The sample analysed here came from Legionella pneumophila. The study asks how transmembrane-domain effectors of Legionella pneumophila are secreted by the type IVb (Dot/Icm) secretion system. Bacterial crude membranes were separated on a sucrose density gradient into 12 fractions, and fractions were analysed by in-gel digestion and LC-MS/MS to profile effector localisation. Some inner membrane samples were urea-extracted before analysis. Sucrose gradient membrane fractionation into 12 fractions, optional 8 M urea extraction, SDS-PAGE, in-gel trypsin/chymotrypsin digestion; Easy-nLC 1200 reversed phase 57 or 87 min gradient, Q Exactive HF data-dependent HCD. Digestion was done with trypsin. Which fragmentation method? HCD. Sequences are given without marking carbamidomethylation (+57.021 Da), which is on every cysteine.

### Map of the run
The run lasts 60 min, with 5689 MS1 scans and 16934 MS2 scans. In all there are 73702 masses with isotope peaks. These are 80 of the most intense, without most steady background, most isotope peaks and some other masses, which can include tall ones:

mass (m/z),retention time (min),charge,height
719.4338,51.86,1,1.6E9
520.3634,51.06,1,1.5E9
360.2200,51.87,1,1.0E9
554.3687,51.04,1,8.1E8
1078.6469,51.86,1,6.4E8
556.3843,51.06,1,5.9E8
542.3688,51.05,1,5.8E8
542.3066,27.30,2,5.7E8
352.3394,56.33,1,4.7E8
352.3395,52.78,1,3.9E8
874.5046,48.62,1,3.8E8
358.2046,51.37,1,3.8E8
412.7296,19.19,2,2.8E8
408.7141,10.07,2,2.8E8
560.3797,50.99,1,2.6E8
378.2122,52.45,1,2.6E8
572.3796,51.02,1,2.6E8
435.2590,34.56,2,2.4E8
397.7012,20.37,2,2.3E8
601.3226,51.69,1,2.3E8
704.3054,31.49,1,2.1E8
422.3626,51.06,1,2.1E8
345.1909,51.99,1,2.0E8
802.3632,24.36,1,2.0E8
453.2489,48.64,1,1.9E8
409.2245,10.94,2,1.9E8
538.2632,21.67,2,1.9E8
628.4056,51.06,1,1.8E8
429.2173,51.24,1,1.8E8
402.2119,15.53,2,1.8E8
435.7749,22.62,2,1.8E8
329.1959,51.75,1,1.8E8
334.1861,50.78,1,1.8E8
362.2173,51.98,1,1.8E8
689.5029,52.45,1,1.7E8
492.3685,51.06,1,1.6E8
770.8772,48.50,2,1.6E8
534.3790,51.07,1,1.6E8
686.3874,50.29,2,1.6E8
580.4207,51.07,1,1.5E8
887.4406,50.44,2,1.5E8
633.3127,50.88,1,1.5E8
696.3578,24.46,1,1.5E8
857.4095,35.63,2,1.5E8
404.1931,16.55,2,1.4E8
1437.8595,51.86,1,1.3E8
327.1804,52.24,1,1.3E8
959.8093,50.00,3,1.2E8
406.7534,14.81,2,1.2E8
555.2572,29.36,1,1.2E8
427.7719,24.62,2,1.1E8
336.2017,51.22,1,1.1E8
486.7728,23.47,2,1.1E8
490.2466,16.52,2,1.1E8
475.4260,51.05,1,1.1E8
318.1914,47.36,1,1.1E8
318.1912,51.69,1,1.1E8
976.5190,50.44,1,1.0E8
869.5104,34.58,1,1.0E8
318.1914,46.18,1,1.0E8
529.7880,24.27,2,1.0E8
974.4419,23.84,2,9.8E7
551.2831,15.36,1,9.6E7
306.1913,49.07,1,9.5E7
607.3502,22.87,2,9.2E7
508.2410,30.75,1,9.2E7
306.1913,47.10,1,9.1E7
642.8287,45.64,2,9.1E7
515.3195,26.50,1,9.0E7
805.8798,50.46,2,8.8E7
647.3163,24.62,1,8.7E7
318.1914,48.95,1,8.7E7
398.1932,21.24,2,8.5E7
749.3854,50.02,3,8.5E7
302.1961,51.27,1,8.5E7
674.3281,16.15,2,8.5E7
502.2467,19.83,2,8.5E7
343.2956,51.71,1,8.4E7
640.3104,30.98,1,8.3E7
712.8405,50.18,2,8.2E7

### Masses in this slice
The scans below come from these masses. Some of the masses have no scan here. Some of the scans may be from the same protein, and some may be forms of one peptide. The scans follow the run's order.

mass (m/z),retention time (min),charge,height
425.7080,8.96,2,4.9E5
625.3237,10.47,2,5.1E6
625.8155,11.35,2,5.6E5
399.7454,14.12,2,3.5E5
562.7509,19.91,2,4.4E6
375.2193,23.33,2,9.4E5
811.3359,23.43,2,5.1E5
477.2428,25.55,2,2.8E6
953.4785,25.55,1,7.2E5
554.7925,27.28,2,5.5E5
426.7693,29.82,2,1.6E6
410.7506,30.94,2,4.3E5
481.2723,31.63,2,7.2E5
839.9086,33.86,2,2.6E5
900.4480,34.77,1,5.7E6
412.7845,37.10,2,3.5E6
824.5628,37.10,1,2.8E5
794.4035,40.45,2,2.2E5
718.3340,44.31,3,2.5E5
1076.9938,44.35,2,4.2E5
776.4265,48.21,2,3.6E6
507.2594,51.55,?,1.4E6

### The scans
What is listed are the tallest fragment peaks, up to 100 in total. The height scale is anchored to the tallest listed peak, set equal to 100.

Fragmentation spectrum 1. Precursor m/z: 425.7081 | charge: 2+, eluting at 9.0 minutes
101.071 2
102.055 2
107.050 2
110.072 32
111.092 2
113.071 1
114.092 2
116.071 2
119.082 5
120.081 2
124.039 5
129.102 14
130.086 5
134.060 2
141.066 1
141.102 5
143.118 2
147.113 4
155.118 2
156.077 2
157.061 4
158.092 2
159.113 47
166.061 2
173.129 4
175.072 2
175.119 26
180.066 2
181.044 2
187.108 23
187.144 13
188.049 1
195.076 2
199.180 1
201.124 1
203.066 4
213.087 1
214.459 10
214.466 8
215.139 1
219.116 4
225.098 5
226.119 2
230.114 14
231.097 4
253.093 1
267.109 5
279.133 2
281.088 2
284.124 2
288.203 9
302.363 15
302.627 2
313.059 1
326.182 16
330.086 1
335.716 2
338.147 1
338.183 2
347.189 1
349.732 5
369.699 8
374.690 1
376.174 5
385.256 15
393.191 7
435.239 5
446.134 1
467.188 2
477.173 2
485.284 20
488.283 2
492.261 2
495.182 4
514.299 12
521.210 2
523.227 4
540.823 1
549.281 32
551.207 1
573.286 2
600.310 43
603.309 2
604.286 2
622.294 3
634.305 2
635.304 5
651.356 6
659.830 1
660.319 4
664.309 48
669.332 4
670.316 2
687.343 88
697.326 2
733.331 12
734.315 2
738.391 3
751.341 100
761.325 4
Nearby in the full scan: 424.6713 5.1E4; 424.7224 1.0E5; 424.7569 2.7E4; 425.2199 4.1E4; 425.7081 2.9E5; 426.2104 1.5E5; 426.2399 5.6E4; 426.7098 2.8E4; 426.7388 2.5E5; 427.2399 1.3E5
What each peak is: [(158.09, "y(1)-NH3"), (159.11, "a(2)"), (175.12, "y(1)"), (187.11, "b(2)"), (284.12, "b(3)-H2O"), (288.20, "y(2)"), (376.17, "y(6)++"), (435.24, "y(3)"), (485.28, "y(4)-CH4SO"), (549.28, "y(4)"), (600.31, "y(5)-CH4SO"), (664.31, "y(5)"), (687.34, "y(6)-CH4SO"), (733.33, "y(6)-H2O"), (734.32, "y(6)-NH3"), (751.34, "y(6)")]
Candidate peptides:
* VSDNM[Oxidation]IR - high

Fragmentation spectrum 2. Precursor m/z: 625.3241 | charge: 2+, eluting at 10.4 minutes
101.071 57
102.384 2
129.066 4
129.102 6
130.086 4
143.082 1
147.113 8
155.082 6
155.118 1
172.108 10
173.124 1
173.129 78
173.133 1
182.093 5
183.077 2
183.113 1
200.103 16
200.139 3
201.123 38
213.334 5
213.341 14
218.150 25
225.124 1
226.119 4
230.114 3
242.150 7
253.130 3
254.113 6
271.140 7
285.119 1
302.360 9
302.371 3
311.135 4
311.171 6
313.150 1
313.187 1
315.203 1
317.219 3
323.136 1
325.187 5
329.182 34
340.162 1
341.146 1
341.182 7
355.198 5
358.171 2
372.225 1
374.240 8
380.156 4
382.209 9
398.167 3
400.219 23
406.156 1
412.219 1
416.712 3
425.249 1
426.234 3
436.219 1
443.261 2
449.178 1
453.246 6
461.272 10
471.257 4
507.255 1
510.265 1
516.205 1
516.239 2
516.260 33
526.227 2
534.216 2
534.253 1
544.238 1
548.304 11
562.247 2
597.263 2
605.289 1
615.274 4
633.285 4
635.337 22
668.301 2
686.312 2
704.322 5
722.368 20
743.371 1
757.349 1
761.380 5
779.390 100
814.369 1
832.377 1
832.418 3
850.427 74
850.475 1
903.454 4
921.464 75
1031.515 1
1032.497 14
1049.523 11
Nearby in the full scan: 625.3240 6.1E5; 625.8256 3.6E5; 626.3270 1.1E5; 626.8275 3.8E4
What each peak is: [(101.07, "imm. Q"), (129.07, "int(AG)"), (129.10, "y(1)-H2O"), (130.09, "y(1)-NH3"), (143.08, "int(AA)"), (147.11, "y(1)"), (172.11, "int(QA-CO)"), (173.13, "a(2)"), (183.11, "b(2)-H2O"), (200.10, "int(QA)"), (200.14, "y(2)-H2O"), (201.12, "b(2)"), (218.15, "y(2)"), (242.15, "int(LQ)"), (271.14, "int(QAA)"), (311.17, "b(3)-H2O"), (313.19, "int(LQA)"), (317.22, "y(3)"), (329.18, "b(3)"), (372.23, "a(4)"), (374.24, "y(4)"), (382.21, "b(4)-H2O"), (400.22, "b(4)"), (416.71, "y(10)-H2O++"), (443.26, "y(5)-H2O"), (453.25, "b(5)-H2O"), (461.27, "y(5)"), (471.26, "b(5)"), (510.27, "b(6)-H2O"), (516.26, "y(12)-H2O++"), (548.30, "y(6)"), (635.34, "y(7)"), (722.37, "y(8)"), (761.38, "y(9)-H2O"), (779.39, "y(9)"), (832.42, "y(10)-H2O"), (850.43, "y(10)"), (903.45, "y(11)-H2O"), (921.46, "y(11)"), (1031.52, "y(12)-H2O"), (1032.50, "b(12)"), (1049.52, "y(12)")]
Candidate peptides:
* SLQAAGSSSSGVAK - high

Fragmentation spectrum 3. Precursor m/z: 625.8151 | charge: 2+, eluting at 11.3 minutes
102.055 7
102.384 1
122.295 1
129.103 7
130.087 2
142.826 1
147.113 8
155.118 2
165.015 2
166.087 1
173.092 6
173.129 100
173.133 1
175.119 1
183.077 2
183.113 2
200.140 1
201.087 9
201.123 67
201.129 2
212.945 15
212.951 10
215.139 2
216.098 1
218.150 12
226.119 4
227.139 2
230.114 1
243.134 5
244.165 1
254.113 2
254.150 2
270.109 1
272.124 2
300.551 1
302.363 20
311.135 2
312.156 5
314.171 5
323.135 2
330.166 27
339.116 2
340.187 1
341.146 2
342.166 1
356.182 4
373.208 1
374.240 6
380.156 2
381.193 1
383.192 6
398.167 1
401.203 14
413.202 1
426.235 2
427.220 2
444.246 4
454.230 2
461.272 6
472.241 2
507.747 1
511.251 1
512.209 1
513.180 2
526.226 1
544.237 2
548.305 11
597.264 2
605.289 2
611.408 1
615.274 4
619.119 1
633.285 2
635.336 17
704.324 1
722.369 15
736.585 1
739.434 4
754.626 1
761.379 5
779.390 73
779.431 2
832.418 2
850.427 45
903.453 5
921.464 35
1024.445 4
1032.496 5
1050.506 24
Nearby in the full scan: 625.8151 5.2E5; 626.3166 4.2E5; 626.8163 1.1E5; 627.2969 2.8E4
Compared with scan 2, the neutral mass is about 0.98 Da heavier. Shared peaks include that scan's y(4), y(5), y(6), y(7), y(8), y(9), y(10) and y(11). Shifted by that mass: that scan's b(3) to 330.17, b(4) to 401.20, b(5) to 472.24, y(12) to 1050.51.
What each peak is: [(129.10, "y(1)-H2O"), (130.09, "y(1)-NH3"), (147.11, "y(1)"), (173.09, "int(Q[Deamidated]A-CO)"), (173.13, "a(2)"), (183.11, "b(2)-H2O"), (200.14, "y(2)-H2O"), (201.09, "int(Q[Deamidated]A)"), (201.12, "b(2)"), (215.14, "int(LQ[Deamidated]-CO)"), (216.10, "int(AGS)"), (218.15, "y(2)"), (243.13, "int(LQ[Deamidated])"), (272.12, "int(Q[Deamidated]AA)"), (312.16, "b(3)-H2O"), (314.17, "int(LQ[Deamidated]A)"), (330.17, "b(3)"), (373.21, "a(4)"), (374.24, "y(4)"), (381.19, "y(9)-H2O++"), (383.19, "b(4)-H2O"), (401.20, "b(4)"), (444.25, "y(5)-NH3"), (454.23, "b(5)-H2O"), (461.27, "y(5)"), (472.24, "b(5)"), (511.25, "b(6)-H2O"), (548.31, "y(6)"), (635.34, "y(7)"), (722.37, "y(8)"), (761.38, "y(9)-H2O"), (779.39, "y(9)"), (832.42, "y(10)-H2O"), (850.43, "y(10)"), (903.45, "y(11)-H2O"), (921.46, "y(11)"), (1032.50, "y(12)-H2O"), (1050.51, "y(12)")]
Candidate peptides:
* SLQ[Deamidated]AAGSSSSGVAK - high

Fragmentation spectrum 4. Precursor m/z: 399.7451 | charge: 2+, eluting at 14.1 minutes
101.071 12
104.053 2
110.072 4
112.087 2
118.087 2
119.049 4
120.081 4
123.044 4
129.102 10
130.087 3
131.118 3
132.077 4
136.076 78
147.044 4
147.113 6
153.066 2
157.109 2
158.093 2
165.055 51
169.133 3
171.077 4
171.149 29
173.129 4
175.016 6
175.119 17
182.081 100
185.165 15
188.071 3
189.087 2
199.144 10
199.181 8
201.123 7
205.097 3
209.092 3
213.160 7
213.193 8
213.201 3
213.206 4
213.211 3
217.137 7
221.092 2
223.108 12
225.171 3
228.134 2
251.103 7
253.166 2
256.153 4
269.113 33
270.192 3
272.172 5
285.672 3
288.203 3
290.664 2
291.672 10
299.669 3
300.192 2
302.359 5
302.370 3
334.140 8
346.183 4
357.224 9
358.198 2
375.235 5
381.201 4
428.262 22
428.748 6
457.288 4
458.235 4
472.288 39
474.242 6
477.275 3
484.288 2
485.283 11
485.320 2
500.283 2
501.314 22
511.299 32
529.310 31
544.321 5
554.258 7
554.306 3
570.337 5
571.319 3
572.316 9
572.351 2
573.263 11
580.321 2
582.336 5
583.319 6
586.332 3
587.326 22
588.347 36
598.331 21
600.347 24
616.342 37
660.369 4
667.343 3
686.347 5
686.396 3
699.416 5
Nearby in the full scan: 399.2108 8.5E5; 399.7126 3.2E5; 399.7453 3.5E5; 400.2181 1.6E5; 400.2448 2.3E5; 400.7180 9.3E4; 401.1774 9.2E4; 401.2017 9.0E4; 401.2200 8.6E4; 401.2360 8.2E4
What each peak is: [(101.07, "imm. Q"), (112.09, "imm. R-NH3"), (157.11, "y(1)-H2O"), (158.09, "y(1)-NH3"), (171.15, "a(2)"), (175.12, "y(1)"), (199.14, "b(2)"), (228.13, "y(4)-NH3++"), (270.19, "y(2)-H2O"), (288.20, "y(2)"), (291.67, "y(5)-H2O++"), (357.22, "y(3)-H2O"), (375.24, "y(3)"), (472.29, "y(4)"), (582.34, "y(5)-H2O"), (583.32, "y(5)-NH3"), (600.35, "y(5)"), (699.42, "y(6)")]
Candidate peptides:
* VVQPSIR - high

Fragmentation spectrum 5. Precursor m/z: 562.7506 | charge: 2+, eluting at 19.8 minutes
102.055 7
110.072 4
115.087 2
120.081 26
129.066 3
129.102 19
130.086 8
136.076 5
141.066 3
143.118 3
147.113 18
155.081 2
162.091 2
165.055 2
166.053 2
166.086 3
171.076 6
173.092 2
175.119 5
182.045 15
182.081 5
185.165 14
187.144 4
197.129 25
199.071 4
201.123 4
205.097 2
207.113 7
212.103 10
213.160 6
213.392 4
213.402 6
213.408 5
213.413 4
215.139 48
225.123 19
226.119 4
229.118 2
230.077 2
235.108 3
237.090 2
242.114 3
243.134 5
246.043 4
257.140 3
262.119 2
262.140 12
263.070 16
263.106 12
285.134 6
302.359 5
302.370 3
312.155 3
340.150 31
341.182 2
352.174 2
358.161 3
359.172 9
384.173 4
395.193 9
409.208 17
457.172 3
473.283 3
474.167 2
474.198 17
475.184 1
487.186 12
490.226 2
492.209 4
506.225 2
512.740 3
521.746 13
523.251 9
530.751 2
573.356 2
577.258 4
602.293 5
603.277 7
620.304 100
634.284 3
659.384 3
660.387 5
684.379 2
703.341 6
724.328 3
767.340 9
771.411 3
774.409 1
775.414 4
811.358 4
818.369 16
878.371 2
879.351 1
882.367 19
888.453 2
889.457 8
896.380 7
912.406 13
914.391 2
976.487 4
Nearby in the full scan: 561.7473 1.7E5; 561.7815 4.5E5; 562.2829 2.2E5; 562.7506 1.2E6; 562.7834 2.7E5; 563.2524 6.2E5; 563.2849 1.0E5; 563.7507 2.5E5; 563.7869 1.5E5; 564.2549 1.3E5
What each peak is: [(102.06, "a(1)"), (120.08, "imm. F"), (129.10, "y(1)-H2O"), (130.09, "y(1)-NH3"), (147.11, "y(1)"), (201.12, "int(LD-CO)"), (212.10, "int(PN)"), (215.14, "a(2)"), (225.12, "b(2)-H2O"), (229.12, "int(LD)"), (243.13, "b(2)"), (262.12, "int(NF)"), (262.14, "y(2)"), (263.07, "int(DM[Oxidation])"), (340.15, "b(3)-H2O"), (352.17, "y(6)-CH4SO++"), (358.16, "b(3)"), (359.17, "int(PNF)"), (384.17, "y(6)++"), (409.21, "y(3)"), (474.17, "int(DM[Oxidation]PN)"), (474.20, "int(PNFD)"), (487.19, "b(4)-H2O"), (506.23, "y(4)-NH3"), (523.25, "y(4)"), (530.75, "p-CH4SO++"), (602.29, "y(5)-H2O"), (603.28, "y(5)-NH3"), (620.30, "y(5)"), (703.34, "y(6)-CH4SO"), (767.34, "y(6)"), (818.37, "y(7)-CH4SO"), (882.37, "y(7)"), (914.39, "b(8)-CH4SO")]
Candidate peptides:
* ELDM[Oxidation]PNFDK - high

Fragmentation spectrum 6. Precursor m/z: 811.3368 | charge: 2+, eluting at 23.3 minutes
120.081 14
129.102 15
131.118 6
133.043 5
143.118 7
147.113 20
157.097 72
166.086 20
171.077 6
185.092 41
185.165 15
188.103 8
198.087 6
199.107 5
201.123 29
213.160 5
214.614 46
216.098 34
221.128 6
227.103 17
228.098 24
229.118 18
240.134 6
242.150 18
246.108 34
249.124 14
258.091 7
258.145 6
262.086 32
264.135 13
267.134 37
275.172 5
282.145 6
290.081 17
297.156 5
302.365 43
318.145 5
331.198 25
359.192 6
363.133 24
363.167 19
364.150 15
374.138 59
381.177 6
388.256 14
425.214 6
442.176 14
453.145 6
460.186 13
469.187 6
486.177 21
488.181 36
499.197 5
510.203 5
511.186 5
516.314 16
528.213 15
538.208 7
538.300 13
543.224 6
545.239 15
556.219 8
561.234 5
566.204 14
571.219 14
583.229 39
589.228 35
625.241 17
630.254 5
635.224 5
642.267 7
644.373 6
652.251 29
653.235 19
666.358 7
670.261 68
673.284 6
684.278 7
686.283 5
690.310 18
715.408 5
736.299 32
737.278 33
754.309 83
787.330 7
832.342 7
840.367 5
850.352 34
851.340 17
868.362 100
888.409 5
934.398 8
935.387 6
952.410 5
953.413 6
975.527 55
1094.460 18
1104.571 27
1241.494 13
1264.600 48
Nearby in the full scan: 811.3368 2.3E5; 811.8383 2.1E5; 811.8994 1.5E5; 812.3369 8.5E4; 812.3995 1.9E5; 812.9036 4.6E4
What each peak is: [(120.08, "imm. F"), (133.04, "imm. C(cam)"), (157.10, "a(2)"), (166.09, "y(1)"), (185.09, "b(2)"), (188.10, "int(NT-CO)"), (198.09, "int(NT-H2O)"), (199.11, "int(PT)"), (216.10, "int(NT)"), (227.10, "int(PE)"), (249.12, "y(2)-H2O"), (258.09, "int(PC)"), (262.09, "int(M[Oxidation]N)"), (264.14, "b(3)-H2O"), (267.13, "y(2)"), (282.15, "b(3)"), (363.13, "int(M[Oxidation]NT)"), (363.17, "y(3)-H2O"), (364.15, "y(3)-NH3"), (374.14, "int(PEM[Oxidation])"), (381.18, "y(3)"), (442.18, "b(4)"), (469.19, "int(PPCGG)"), (486.18, "int(PCGGN)"), (488.18, "int(PEM[Oxidation]N)"), (499.20, "b(5)"), (510.20, "y(4)-H2O"), (511.19, "y(4)-NH3"), (528.21, "y(4)"), (538.21, "b(6)-H2O"), (556.22, "b(6)"), (583.23, "int(PPCGGN)"), (589.23, "int(PEM[Oxidation]NT)"), (642.27, "a(7)"), (652.25, "b(7)-H2O"), (653.24, "b(7)-NH3"), (670.26, "b(7)"), (686.28, "int(PTPEM[Oxidation]N)"), (690.31, "y(6)-CH4SO"), (736.30, "y(6)-H2O"), (737.28, "y(6)-NH3"), (754.31, "y(6)"), (840.37, "a(9)"), (850.35, "b(9)-H2O"), (851.34, "b(9)-NH3"), (868.36, "b(9)"), (888.41, "y(8)-CH4SO"), (934.40, "y(8)-H2O"), (935.39, "y(8)-NH3"), (952.41, "y(8)"), (953.41, "y(8) M+1"), (1094.46, "b(11)"), (1241.49, "b(12)")]
Candidate peptides:
* SPPCGGNPTPEM[Oxidation]NTF - high

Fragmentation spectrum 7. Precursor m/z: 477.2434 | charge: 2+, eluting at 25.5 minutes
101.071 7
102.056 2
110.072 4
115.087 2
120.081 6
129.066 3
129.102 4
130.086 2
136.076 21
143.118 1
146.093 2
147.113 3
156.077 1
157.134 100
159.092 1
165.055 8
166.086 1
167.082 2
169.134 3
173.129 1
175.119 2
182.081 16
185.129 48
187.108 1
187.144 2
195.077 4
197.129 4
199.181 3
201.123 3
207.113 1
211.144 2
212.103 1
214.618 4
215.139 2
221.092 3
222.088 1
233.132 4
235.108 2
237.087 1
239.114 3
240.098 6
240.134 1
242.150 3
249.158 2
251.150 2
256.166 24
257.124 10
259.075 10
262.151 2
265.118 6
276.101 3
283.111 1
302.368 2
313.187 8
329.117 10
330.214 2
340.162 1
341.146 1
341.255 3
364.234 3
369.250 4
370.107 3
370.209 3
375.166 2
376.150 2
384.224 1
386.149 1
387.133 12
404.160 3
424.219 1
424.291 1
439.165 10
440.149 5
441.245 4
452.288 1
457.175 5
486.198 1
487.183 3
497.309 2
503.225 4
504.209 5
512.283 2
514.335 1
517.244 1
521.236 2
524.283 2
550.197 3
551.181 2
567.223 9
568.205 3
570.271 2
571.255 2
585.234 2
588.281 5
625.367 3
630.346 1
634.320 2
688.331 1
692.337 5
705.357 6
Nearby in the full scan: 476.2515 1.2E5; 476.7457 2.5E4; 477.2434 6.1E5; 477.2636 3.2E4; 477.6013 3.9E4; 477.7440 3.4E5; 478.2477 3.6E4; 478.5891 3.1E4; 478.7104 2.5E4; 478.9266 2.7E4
What each peak is: [(101.07, "imm. Q"), (136.08, "imm. Y"), (157.13, "a(2)"), (182.08, "y(1)"), (185.13, "b(2)"), (242.15, "int(IQ)"), (256.17, "b(3)"), (257.12, "int(QQ)"), (265.12, "y(2)-CH4SO"), (276.10, "int(QM[Oxidation])"), (313.19, "int(AIQ)"), (329.12, "y(2)"), (341.26, "a(4)"), (369.25, "b(4)"), (370.21, "int(IQQ)"), (404.16, "int(QQM[Oxidation])"), (439.17, "y(3)-H2O"), (440.15, "y(3)-NH3"), (441.25, "int(AIQQ)"), (457.18, "y(3)"), (497.31, "b(5)"), (517.24, "int(IQQM[Oxidation])"), (521.24, "y(4)-CH4SO"), (567.22, "y(4)-H2O"), (568.21, "y(4)-NH3"), (585.23, "y(4)"), (625.37, "b(6)"), (634.32, "y(5)-CH4SO"), (705.36, "y(6)-CH4SO")]
Candidate peptides:
* AIAIQQM[Oxidation]Y - high

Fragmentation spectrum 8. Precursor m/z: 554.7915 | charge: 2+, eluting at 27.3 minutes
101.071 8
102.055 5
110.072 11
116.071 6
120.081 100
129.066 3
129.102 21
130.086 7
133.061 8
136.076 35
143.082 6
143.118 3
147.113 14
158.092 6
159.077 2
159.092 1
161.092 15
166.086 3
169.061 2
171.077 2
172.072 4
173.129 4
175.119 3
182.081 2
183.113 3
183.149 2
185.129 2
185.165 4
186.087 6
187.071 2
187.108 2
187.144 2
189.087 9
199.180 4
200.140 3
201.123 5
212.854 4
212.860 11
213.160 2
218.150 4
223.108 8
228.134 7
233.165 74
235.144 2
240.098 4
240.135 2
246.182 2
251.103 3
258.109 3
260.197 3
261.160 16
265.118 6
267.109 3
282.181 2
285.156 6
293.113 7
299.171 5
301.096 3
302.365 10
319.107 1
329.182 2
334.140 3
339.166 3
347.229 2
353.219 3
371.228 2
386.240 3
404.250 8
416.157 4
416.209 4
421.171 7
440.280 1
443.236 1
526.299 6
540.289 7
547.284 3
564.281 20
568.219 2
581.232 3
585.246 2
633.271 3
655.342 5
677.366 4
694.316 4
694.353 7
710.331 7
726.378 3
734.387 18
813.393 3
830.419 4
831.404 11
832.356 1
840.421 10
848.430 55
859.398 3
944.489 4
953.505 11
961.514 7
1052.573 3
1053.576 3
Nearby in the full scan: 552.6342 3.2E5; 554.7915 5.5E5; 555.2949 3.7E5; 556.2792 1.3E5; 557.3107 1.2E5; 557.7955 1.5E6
What each peak is: [(120.08, "imm. F"), (129.10, "y(1)-H2O"), (130.09, "y(1)-NH3"), (147.11, "y(1)"), (159.08, "int(GT)"), (172.07, "int(NG)"), (173.13, "int(TV-CO)"), (183.11, "int(TV-H2O)"), (200.14, "int(LN-CO)"), (201.12, "int(TV)"), (228.13, "int(LN)"), (233.17, "a(2)"), (246.18, "y(2)"), (261.16, "b(2)"), (285.16, "int(LNG)"), (301.10, "int(CGT-H2O)"), (319.11, "int(CGT)"), (347.23, "y(3)"), (386.24, "y(4)-H2O"), (404.25, "y(4)"), (416.21, "y(8)-NH3++"), (564.28, "y(5)"), (677.37, "y(6)"), (734.39, "y(7)"), (830.42, "y(8)-H2O"), (831.40, "y(8)-NH3"), (848.43, "y(8)"), (944.49, "y(9)-NH3"), (961.51, "y(9)")]
Candidate peptides:
* FLNGICGTVK - fairly high

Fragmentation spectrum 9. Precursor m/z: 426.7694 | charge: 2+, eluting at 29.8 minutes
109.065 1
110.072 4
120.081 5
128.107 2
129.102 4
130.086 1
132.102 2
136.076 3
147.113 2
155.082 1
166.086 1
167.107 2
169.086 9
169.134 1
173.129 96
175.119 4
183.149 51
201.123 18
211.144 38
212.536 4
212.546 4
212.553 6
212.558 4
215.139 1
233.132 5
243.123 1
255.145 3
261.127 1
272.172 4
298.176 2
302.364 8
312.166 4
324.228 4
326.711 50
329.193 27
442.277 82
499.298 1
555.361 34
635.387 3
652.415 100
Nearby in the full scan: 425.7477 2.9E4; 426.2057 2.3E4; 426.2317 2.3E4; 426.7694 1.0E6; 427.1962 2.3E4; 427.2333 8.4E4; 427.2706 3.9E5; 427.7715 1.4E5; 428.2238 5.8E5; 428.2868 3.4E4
What each peak is: [(155.08, "int(GP)"), (173.13, "a(2)"), (175.12, "y(1)"), (183.15, "int(LP-CO)"), (201.12, "b(2)"), (211.14, "int(LP)"), (255.15, "y(2)-NH3"), (272.17, "y(2)"), (298.18, "b(3)"), (312.17, "y(3)-NH3"), (324.23, "int(LPL)"), (326.71, "y(6)++"), (329.19, "y(3)"), (442.28, "y(4)"), (555.36, "y(5)"), (635.39, "y(6)-NH3"), (652.42, "y(6)")]
Candidate peptides:
* SLPLIGPR - high

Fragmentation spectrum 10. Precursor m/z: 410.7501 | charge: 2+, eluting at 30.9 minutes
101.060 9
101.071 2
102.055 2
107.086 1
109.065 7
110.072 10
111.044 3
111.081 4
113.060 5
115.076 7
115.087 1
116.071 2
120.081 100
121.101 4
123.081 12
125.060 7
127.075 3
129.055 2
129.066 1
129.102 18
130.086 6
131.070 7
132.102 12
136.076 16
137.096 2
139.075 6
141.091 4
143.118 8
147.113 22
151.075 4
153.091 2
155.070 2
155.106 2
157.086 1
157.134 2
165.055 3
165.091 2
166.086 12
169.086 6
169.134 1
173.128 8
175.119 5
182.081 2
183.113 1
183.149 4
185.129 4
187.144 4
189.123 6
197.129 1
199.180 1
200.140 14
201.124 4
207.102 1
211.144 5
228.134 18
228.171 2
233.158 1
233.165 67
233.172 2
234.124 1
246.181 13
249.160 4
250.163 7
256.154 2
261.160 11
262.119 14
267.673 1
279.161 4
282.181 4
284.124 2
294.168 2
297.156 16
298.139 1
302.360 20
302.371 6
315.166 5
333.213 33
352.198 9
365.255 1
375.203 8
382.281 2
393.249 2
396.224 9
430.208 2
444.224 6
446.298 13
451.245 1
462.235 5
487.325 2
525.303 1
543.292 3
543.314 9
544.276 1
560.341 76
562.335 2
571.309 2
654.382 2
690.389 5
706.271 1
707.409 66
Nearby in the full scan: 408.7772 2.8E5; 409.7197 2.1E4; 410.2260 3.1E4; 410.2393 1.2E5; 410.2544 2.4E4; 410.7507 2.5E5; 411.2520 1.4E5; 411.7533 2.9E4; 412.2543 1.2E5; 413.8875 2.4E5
What each peak is: [(120.08, "imm. F"), (129.10, "y(1)-H2O"), (130.09, "y(1)-NH3"), (147.11, "y(1)"), (173.13, "int(IS-CO)"), (183.11, "int(IS-H2O)"), (200.14, "int(NI-CO)"), (201.12, "int(IS)"), (228.13, "int(NI)"), (228.17, "y(2)-H2O"), (233.17, "a(2)"), (234.12, "int(FN-CO)"), (246.18, "y(2)"), (261.16, "b(2)"), (262.12, "int(FN)"), (297.16, "int(NIS-H2O)"), (315.17, "int(NIS)"), (333.21, "y(3)"), (375.20, "b(3)"), (446.30, "y(4)"), (462.24, "int(FNIS)"), (543.31, "y(5)-NH3"), (560.34, "y(5)"), (690.39, "y(6)-NH3"), (707.41, "y(6)")]
Candidate peptides:
* LFNISVK - high

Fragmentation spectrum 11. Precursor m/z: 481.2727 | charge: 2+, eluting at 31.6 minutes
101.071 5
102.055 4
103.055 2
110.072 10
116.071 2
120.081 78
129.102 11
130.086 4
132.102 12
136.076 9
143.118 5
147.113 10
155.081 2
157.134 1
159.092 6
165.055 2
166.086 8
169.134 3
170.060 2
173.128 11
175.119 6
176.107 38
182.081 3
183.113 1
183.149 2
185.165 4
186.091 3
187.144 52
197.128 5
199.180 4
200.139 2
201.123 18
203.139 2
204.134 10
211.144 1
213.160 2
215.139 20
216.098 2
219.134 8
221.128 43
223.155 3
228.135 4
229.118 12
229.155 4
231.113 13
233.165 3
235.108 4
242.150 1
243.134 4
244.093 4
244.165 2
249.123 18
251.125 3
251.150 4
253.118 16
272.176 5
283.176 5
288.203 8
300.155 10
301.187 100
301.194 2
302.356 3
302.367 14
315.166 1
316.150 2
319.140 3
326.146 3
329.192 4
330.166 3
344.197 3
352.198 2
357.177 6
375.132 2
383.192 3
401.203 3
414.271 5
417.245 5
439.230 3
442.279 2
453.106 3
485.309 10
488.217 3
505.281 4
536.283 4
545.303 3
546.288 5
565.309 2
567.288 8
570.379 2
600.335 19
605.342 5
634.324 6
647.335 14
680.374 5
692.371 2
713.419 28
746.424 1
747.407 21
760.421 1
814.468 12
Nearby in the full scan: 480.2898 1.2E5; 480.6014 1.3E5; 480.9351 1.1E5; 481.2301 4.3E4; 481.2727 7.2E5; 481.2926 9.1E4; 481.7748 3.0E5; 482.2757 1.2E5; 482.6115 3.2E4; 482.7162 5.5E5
What each peak is: [(120.08, "imm. F"), (129.10, "y(1)-H2O"), (130.09, "y(1)-NH3"), (147.11, "y(1)"), (155.08, "int(PG)"), (183.15, "int(LP-CO)"), (187.14, "int(TL-CO)"), (197.13, "int(TL-H2O)"), (201.12, "int(LD-CO)"), (204.13, "y(2)"), (211.14, "int(LP)"), (215.14, "int(TL)"), (221.13, "a(2)"), (229.12, "int(LD)"), (231.11, "b(2)-H2O"), (249.12, "b(2)"), (283.18, "y(3)-H2O"), (300.16, "int(LDA)"), (301.19, "y(3)"), (330.17, "int(TLD)"), (344.20, "b(3)-H2O"), (401.20, "int(TLDA)"), (414.27, "y(4)"), (485.31, "y(5)"), (600.34, "y(6)"), (713.42, "y(7)"), (814.47, "y(8)")]
Candidate peptides:
* FTLDALPGK - high

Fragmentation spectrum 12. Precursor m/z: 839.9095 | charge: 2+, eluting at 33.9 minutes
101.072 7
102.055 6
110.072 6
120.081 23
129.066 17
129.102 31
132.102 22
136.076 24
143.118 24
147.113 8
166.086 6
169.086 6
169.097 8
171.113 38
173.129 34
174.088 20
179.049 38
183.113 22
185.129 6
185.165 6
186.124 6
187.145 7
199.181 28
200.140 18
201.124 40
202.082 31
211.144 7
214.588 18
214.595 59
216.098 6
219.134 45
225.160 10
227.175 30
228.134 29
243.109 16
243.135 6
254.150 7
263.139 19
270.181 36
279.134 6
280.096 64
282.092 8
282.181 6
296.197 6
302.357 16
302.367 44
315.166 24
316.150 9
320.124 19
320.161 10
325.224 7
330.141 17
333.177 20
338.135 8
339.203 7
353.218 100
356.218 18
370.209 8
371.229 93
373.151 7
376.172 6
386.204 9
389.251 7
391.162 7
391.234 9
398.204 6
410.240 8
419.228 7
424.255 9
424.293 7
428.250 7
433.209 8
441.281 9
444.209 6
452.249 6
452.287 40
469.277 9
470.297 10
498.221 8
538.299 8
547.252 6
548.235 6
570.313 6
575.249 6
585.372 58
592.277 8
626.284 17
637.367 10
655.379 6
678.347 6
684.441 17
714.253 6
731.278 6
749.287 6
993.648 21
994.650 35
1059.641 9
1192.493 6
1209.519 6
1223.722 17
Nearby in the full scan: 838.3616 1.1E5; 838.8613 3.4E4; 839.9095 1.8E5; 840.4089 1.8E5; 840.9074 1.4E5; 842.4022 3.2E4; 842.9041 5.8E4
What each peak is: [(132.10, "y(1)"), (143.12, "a(2)"), (171.11, "b(2)"), (201.12, "y(2)-H2O"), (216.10, "int(AGS)"), (219.13, "y(2)"), (243.11, "int(GAN)"), (270.18, "b(3)"), (315.17, "y(3)-H2O"), (316.15, "y(3)-NH3"), (330.14, "int(AGSN)"), (333.18, "y(3)"), (353.22, "b(4)-H2O"), (371.23, "b(4)"), (386.20, "y(4)-H2O"), (444.21, "y(5)-NH3"), (452.29, "b(5)-H2O"), (470.30, "b(5)"), (575.25, "y(6)-NH3"), (592.28, "y(6)"), (637.37, "b(8)-H2O"), (655.38, "b(8)"), (1192.49, "y(14)-NH3"), (1209.52, "y(14)")]
Candidate peptides:
* GLVTVGGAGSNSSMGANSL - high

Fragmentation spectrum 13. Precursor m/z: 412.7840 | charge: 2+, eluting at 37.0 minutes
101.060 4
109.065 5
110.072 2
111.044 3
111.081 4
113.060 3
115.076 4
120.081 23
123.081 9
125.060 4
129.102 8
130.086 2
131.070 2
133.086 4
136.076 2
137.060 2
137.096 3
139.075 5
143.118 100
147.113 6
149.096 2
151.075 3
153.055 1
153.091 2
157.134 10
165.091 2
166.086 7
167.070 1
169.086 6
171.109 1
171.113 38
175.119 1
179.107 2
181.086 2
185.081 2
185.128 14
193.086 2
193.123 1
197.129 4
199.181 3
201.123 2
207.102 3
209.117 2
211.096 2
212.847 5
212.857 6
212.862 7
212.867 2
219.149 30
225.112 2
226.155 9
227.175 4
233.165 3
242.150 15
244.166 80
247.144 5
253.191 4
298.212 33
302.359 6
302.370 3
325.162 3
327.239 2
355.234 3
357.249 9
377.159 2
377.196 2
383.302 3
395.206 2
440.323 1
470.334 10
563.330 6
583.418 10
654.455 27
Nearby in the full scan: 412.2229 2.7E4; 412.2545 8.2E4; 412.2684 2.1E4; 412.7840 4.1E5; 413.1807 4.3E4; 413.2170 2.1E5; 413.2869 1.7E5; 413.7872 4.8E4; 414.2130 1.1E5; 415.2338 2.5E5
What each peak is: [(129.10, "y(1)-H2O"), (130.09, "y(1)-NH3"), (143.12, "a(2)"), (147.11, "y(1)"), (157.13, "int(LA-CO)"), (171.11, "b(2)"), (185.13, "int(LA)"), (199.18, "int(LL-CO)"), (226.16, "y(2)-H2O"), (227.18, "int(LL)"), (242.15, "b(3)"), (244.17, "y(2)"), (298.21, "int(LAL)"), (327.24, "a(4)"), (355.23, "b(4)"), (357.25, "y(3)"), (470.33, "y(4)"), (583.42, "y(5)"), (654.46, "y(6)")]
Candidate peptides:
* GLALLIPK - high

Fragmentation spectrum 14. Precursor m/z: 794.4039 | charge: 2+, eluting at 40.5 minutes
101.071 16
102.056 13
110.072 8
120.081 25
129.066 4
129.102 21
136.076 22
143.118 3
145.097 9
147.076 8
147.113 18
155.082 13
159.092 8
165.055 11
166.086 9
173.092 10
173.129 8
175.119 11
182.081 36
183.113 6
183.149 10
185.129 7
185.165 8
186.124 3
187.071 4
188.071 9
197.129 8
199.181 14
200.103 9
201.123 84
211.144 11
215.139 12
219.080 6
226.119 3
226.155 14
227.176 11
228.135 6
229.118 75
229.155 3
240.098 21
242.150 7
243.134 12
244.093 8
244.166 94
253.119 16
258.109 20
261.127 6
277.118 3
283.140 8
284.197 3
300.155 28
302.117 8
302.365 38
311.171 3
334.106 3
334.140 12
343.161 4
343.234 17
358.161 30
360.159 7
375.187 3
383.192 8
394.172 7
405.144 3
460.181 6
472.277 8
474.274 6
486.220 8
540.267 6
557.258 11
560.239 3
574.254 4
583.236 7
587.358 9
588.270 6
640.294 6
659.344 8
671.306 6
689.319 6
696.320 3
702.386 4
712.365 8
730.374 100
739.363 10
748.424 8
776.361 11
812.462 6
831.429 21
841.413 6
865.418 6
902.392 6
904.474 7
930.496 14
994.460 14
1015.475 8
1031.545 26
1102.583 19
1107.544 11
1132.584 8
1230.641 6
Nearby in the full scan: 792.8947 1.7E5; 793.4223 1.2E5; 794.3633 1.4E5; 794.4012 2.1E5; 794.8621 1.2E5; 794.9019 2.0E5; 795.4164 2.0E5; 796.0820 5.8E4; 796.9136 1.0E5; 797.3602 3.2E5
What each peak is: [(101.07, "imm. Q"), (102.06, "imm. E"), (129.10, "y(1)-H2O"), (147.11, "y(1)"), (201.12, "a(2)"), (226.16, "y(2)-H2O"), (229.12, "b(2)"), (244.17, "y(2)"), (343.23, "y(3)"), (358.16, "b(3)"), (360.16, "int(DIM)"), (474.27, "y(4)"), (486.22, "b(4)"), (557.26, "b(5)"), (587.36, "y(5)"), (640.29, "b(6)-H2O"), (702.39, "y(6)"), (739.36, "b(7)-H2O"), (831.43, "y(7)"), (930.50, "y(8)"), (1031.55, "y(9)"), (1102.58, "y(10)"), (1230.64, "y(11)")]
Candidate peptides:
* DLEQATVEDIMVPK - high

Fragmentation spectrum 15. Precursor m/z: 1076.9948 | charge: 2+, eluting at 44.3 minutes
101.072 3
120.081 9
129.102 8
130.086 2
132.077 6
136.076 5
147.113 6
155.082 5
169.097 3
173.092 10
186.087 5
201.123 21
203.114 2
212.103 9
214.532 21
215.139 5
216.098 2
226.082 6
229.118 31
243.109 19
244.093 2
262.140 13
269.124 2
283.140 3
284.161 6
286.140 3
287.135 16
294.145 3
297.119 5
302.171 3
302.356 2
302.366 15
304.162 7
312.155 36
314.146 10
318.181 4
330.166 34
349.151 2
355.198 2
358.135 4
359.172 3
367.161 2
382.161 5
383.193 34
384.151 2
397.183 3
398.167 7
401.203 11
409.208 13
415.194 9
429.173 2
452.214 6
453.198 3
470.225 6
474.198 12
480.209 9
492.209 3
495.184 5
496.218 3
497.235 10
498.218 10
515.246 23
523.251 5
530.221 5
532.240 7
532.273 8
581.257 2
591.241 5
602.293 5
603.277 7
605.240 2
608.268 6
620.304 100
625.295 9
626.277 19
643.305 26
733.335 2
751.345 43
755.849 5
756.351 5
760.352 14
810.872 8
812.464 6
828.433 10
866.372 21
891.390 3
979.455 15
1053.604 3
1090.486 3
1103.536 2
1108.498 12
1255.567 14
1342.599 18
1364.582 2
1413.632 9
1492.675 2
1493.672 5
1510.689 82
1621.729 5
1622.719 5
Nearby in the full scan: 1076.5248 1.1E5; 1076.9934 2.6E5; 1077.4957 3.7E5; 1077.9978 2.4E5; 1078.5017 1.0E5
Against scan 5, this peptide measures about 1028.49 Da heavier. Recurring here: that scan's y(1), y(2), y(3), y(4) and y(5).
What each peak is: [(101.07, "imm. Q"), (120.08, "imm. F"), (129.10, "y(1)-H2O"), (130.09, "y(1)-NH3"), (147.11, "y(1)"), (155.08, "int(TA-H2O)"), (169.10, "int(PA)"), (173.09, "int(TA)"), (186.09, "int(AN)"), (201.12, "a(2)"), (212.10, "int(PN)"), (215.14, "int(LT)"), (229.12, "b(2)"), (243.11, "int(NQ)"), (262.14, "y(2)"), (269.12, "int(TAN-H2O)"), (287.14, "int(TAN)"), (302.17, "a(3)"), (312.16, "b(3)-H2O"), (314.15, "int(ANQ)"), (330.17, "b(3)"), (359.17, "int(PNF)"), (383.19, "b(4)-H2O"), (401.20, "b(4)"), (409.21, "y(3)"), (415.19, "int(TANQ)"), (474.20, "int(PNFD)"), (497.24, "b(5)-H2O"), (498.22, "b(5)-NH3"), (515.25, "b(5)"), (523.25, "y(4)"), (532.24, "int(PASFE)"), (602.29, "y(5)-H2O"), (603.28, "y(5)-NH3"), (620.30, "y(5)"), (625.30, "b(6)-H2O"), (626.28, "b(6)-NH3"), (643.31, "b(6)"), (733.34, "y(6)-H2O"), (751.35, "y(6)"), (755.85, "y(13)++"), (756.35, "y(13)++ M+1"), (810.87, "y(14)-H2O++"), (866.37, "y(7)"), (979.46, "y(8)"), (1090.49, "y(9)-H2O"), (1108.50, "y(9)"), (1255.57, "y(10)"), (1342.60, "y(11)"), (1413.63, "y(12)"), (1492.68, "y(13)-H2O"), (1493.67, "y(13)-NH3"), (1510.69, "y(13)"), (1621.73, "y(14)-NH3"), (1622.72, "y(14)-NH3 M+1")]
Candidate peptides:
* DLTANQPASFELDMPNFDK - high

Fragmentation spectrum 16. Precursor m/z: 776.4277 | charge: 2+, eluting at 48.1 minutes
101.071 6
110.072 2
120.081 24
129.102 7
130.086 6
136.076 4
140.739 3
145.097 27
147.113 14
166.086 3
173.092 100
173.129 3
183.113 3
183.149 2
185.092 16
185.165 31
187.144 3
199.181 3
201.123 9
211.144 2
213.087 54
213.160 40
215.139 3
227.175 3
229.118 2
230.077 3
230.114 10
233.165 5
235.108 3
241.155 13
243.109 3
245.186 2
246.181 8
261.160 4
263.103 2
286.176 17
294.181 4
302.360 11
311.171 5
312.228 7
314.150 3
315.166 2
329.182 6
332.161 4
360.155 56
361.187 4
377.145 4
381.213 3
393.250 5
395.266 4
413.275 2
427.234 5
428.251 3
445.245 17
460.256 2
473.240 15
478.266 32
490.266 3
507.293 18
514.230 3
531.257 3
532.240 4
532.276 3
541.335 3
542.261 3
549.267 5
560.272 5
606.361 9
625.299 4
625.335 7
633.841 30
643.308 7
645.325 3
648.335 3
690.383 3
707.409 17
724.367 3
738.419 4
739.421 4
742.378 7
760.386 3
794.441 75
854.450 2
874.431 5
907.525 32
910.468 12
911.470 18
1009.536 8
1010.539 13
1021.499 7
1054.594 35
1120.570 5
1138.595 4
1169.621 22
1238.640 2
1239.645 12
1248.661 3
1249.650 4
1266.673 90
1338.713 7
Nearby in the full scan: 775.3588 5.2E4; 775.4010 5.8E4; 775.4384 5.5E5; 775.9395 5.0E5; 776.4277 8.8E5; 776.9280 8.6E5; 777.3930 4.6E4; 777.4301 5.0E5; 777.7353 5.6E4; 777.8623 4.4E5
What each peak is: [(120.08, "imm. F"), (129.10, "y(1)-H2O"), (130.09, "y(1)-NH3"), (145.10, "a(2)"), (147.11, "y(1)"), (173.09, "b(2)"), (173.13, "int(IS-CO)"), (183.11, "int(IS-H2O)"), (183.15, "int(IP-CO)"), (185.09, "int(PD-CO)"), (201.12, "int(IS)"), (211.14, "int(IP)"), (213.09, "int(PD)"), (233.17, "int(FI-CO)"), (235.11, "int(DF-CO)"), (246.18, "y(2)"), (261.16, "int(FI)"), (263.10, "int(DF)"), (286.18, "b(3)"), (315.17, "int(TVN)"), (360.16, "int(PDF)"), (361.19, "int(VNF)"), (393.25, "y(3)"), (460.26, "int(VNFV)"), (473.24, "int(IPDF)"), (490.27, "y(4)-NH3"), (507.29, "y(4)"), (560.27, "int(PDFIS)"), (606.36, "y(5)"), (633.84, "y(11)++"), (645.33, "b(6)"), (690.38, "y(12)++"), (707.41, "y(6)"), (794.44, "y(7)"), (907.53, "y(8)"), (1054.59, "y(9)"), (1169.62, "y(10)"), (1248.66, "y(11)-H2O"), (1249.65, "y(11)-NH3"), (1266.67, "y(11)")]
Candidate peptides:
* TAIPDFISTVNFVK - high

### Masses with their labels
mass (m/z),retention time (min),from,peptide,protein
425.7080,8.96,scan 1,VSDNM[Oxidation]IR,HlyC/CorC family transporter (A0AAN5R5M7)
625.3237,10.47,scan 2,SLQAAGSSSSGVAK,dotA
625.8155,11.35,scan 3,SLQ[Deamidated]AAGSSSSGVAK,dotA
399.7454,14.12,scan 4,VVQPSIR,flhA
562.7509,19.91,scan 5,ELDM[Oxidation]PNFDK,dotA
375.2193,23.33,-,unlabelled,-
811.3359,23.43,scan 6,SPPCGGNPTPEM[Oxidation]NTF,dotA
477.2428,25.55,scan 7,AIAIQQM[Oxidation]Y,dotA
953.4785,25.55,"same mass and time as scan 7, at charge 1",AIAIQQM[Oxidation]Y,dotA
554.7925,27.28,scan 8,FLNGICGTVK,dotA
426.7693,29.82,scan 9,SLPLIGPR,HlyC/CorC family transporter (A0AAN5R5M7)
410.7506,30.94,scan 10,LFNISVK,HlyC/CorC family transporter (A0AAN5R5M7)
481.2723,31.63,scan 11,FTLDALPGK,flhA
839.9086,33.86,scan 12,GLVTVGGAGSNSSMGANSL,dotA
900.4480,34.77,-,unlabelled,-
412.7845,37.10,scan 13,GLALLIPK,dotA
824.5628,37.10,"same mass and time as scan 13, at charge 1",GLALLIPK,dotA
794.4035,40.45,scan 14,DLEQATVEDIMVPK,HlyC/CorC family transporter (A0AAN5R5M7)
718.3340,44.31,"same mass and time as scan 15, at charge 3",DLTANQPASFELDMPNFDK,dotA
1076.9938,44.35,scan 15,DLTANQPASFELDMPNFDK,dotA
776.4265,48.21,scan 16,TAIPDFISTVNFVK,dotA
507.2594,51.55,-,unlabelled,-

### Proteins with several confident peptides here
- Scans 1, 9, 10 and 14: 4 peptides of HlyC/CorC family transporter (I8Y58_002123, A0AAN5R5M7). These scans cover residues 155-161, 197-210, 364-371 and 403-409 of its 421 residues.
- Scans 2, 3, 5, 6, 7, 8, 12, 13, 15 and 16: 9 peptides of Type IVB secretion system protein DotA (dotA, A0AAN5SZI3). These scans cover residues 110-117, 166-179, 211-225, 228-241, 250-268, 274-283, 300-318 and 333-340 of its 1048 residues.
- Scans 4 and 11: 2 peptides of Flagellar biosynthesis protein FlhA (flhA, A0A128KWA8). These scans cover residues 149-157 and 651-657 of its 692 residues.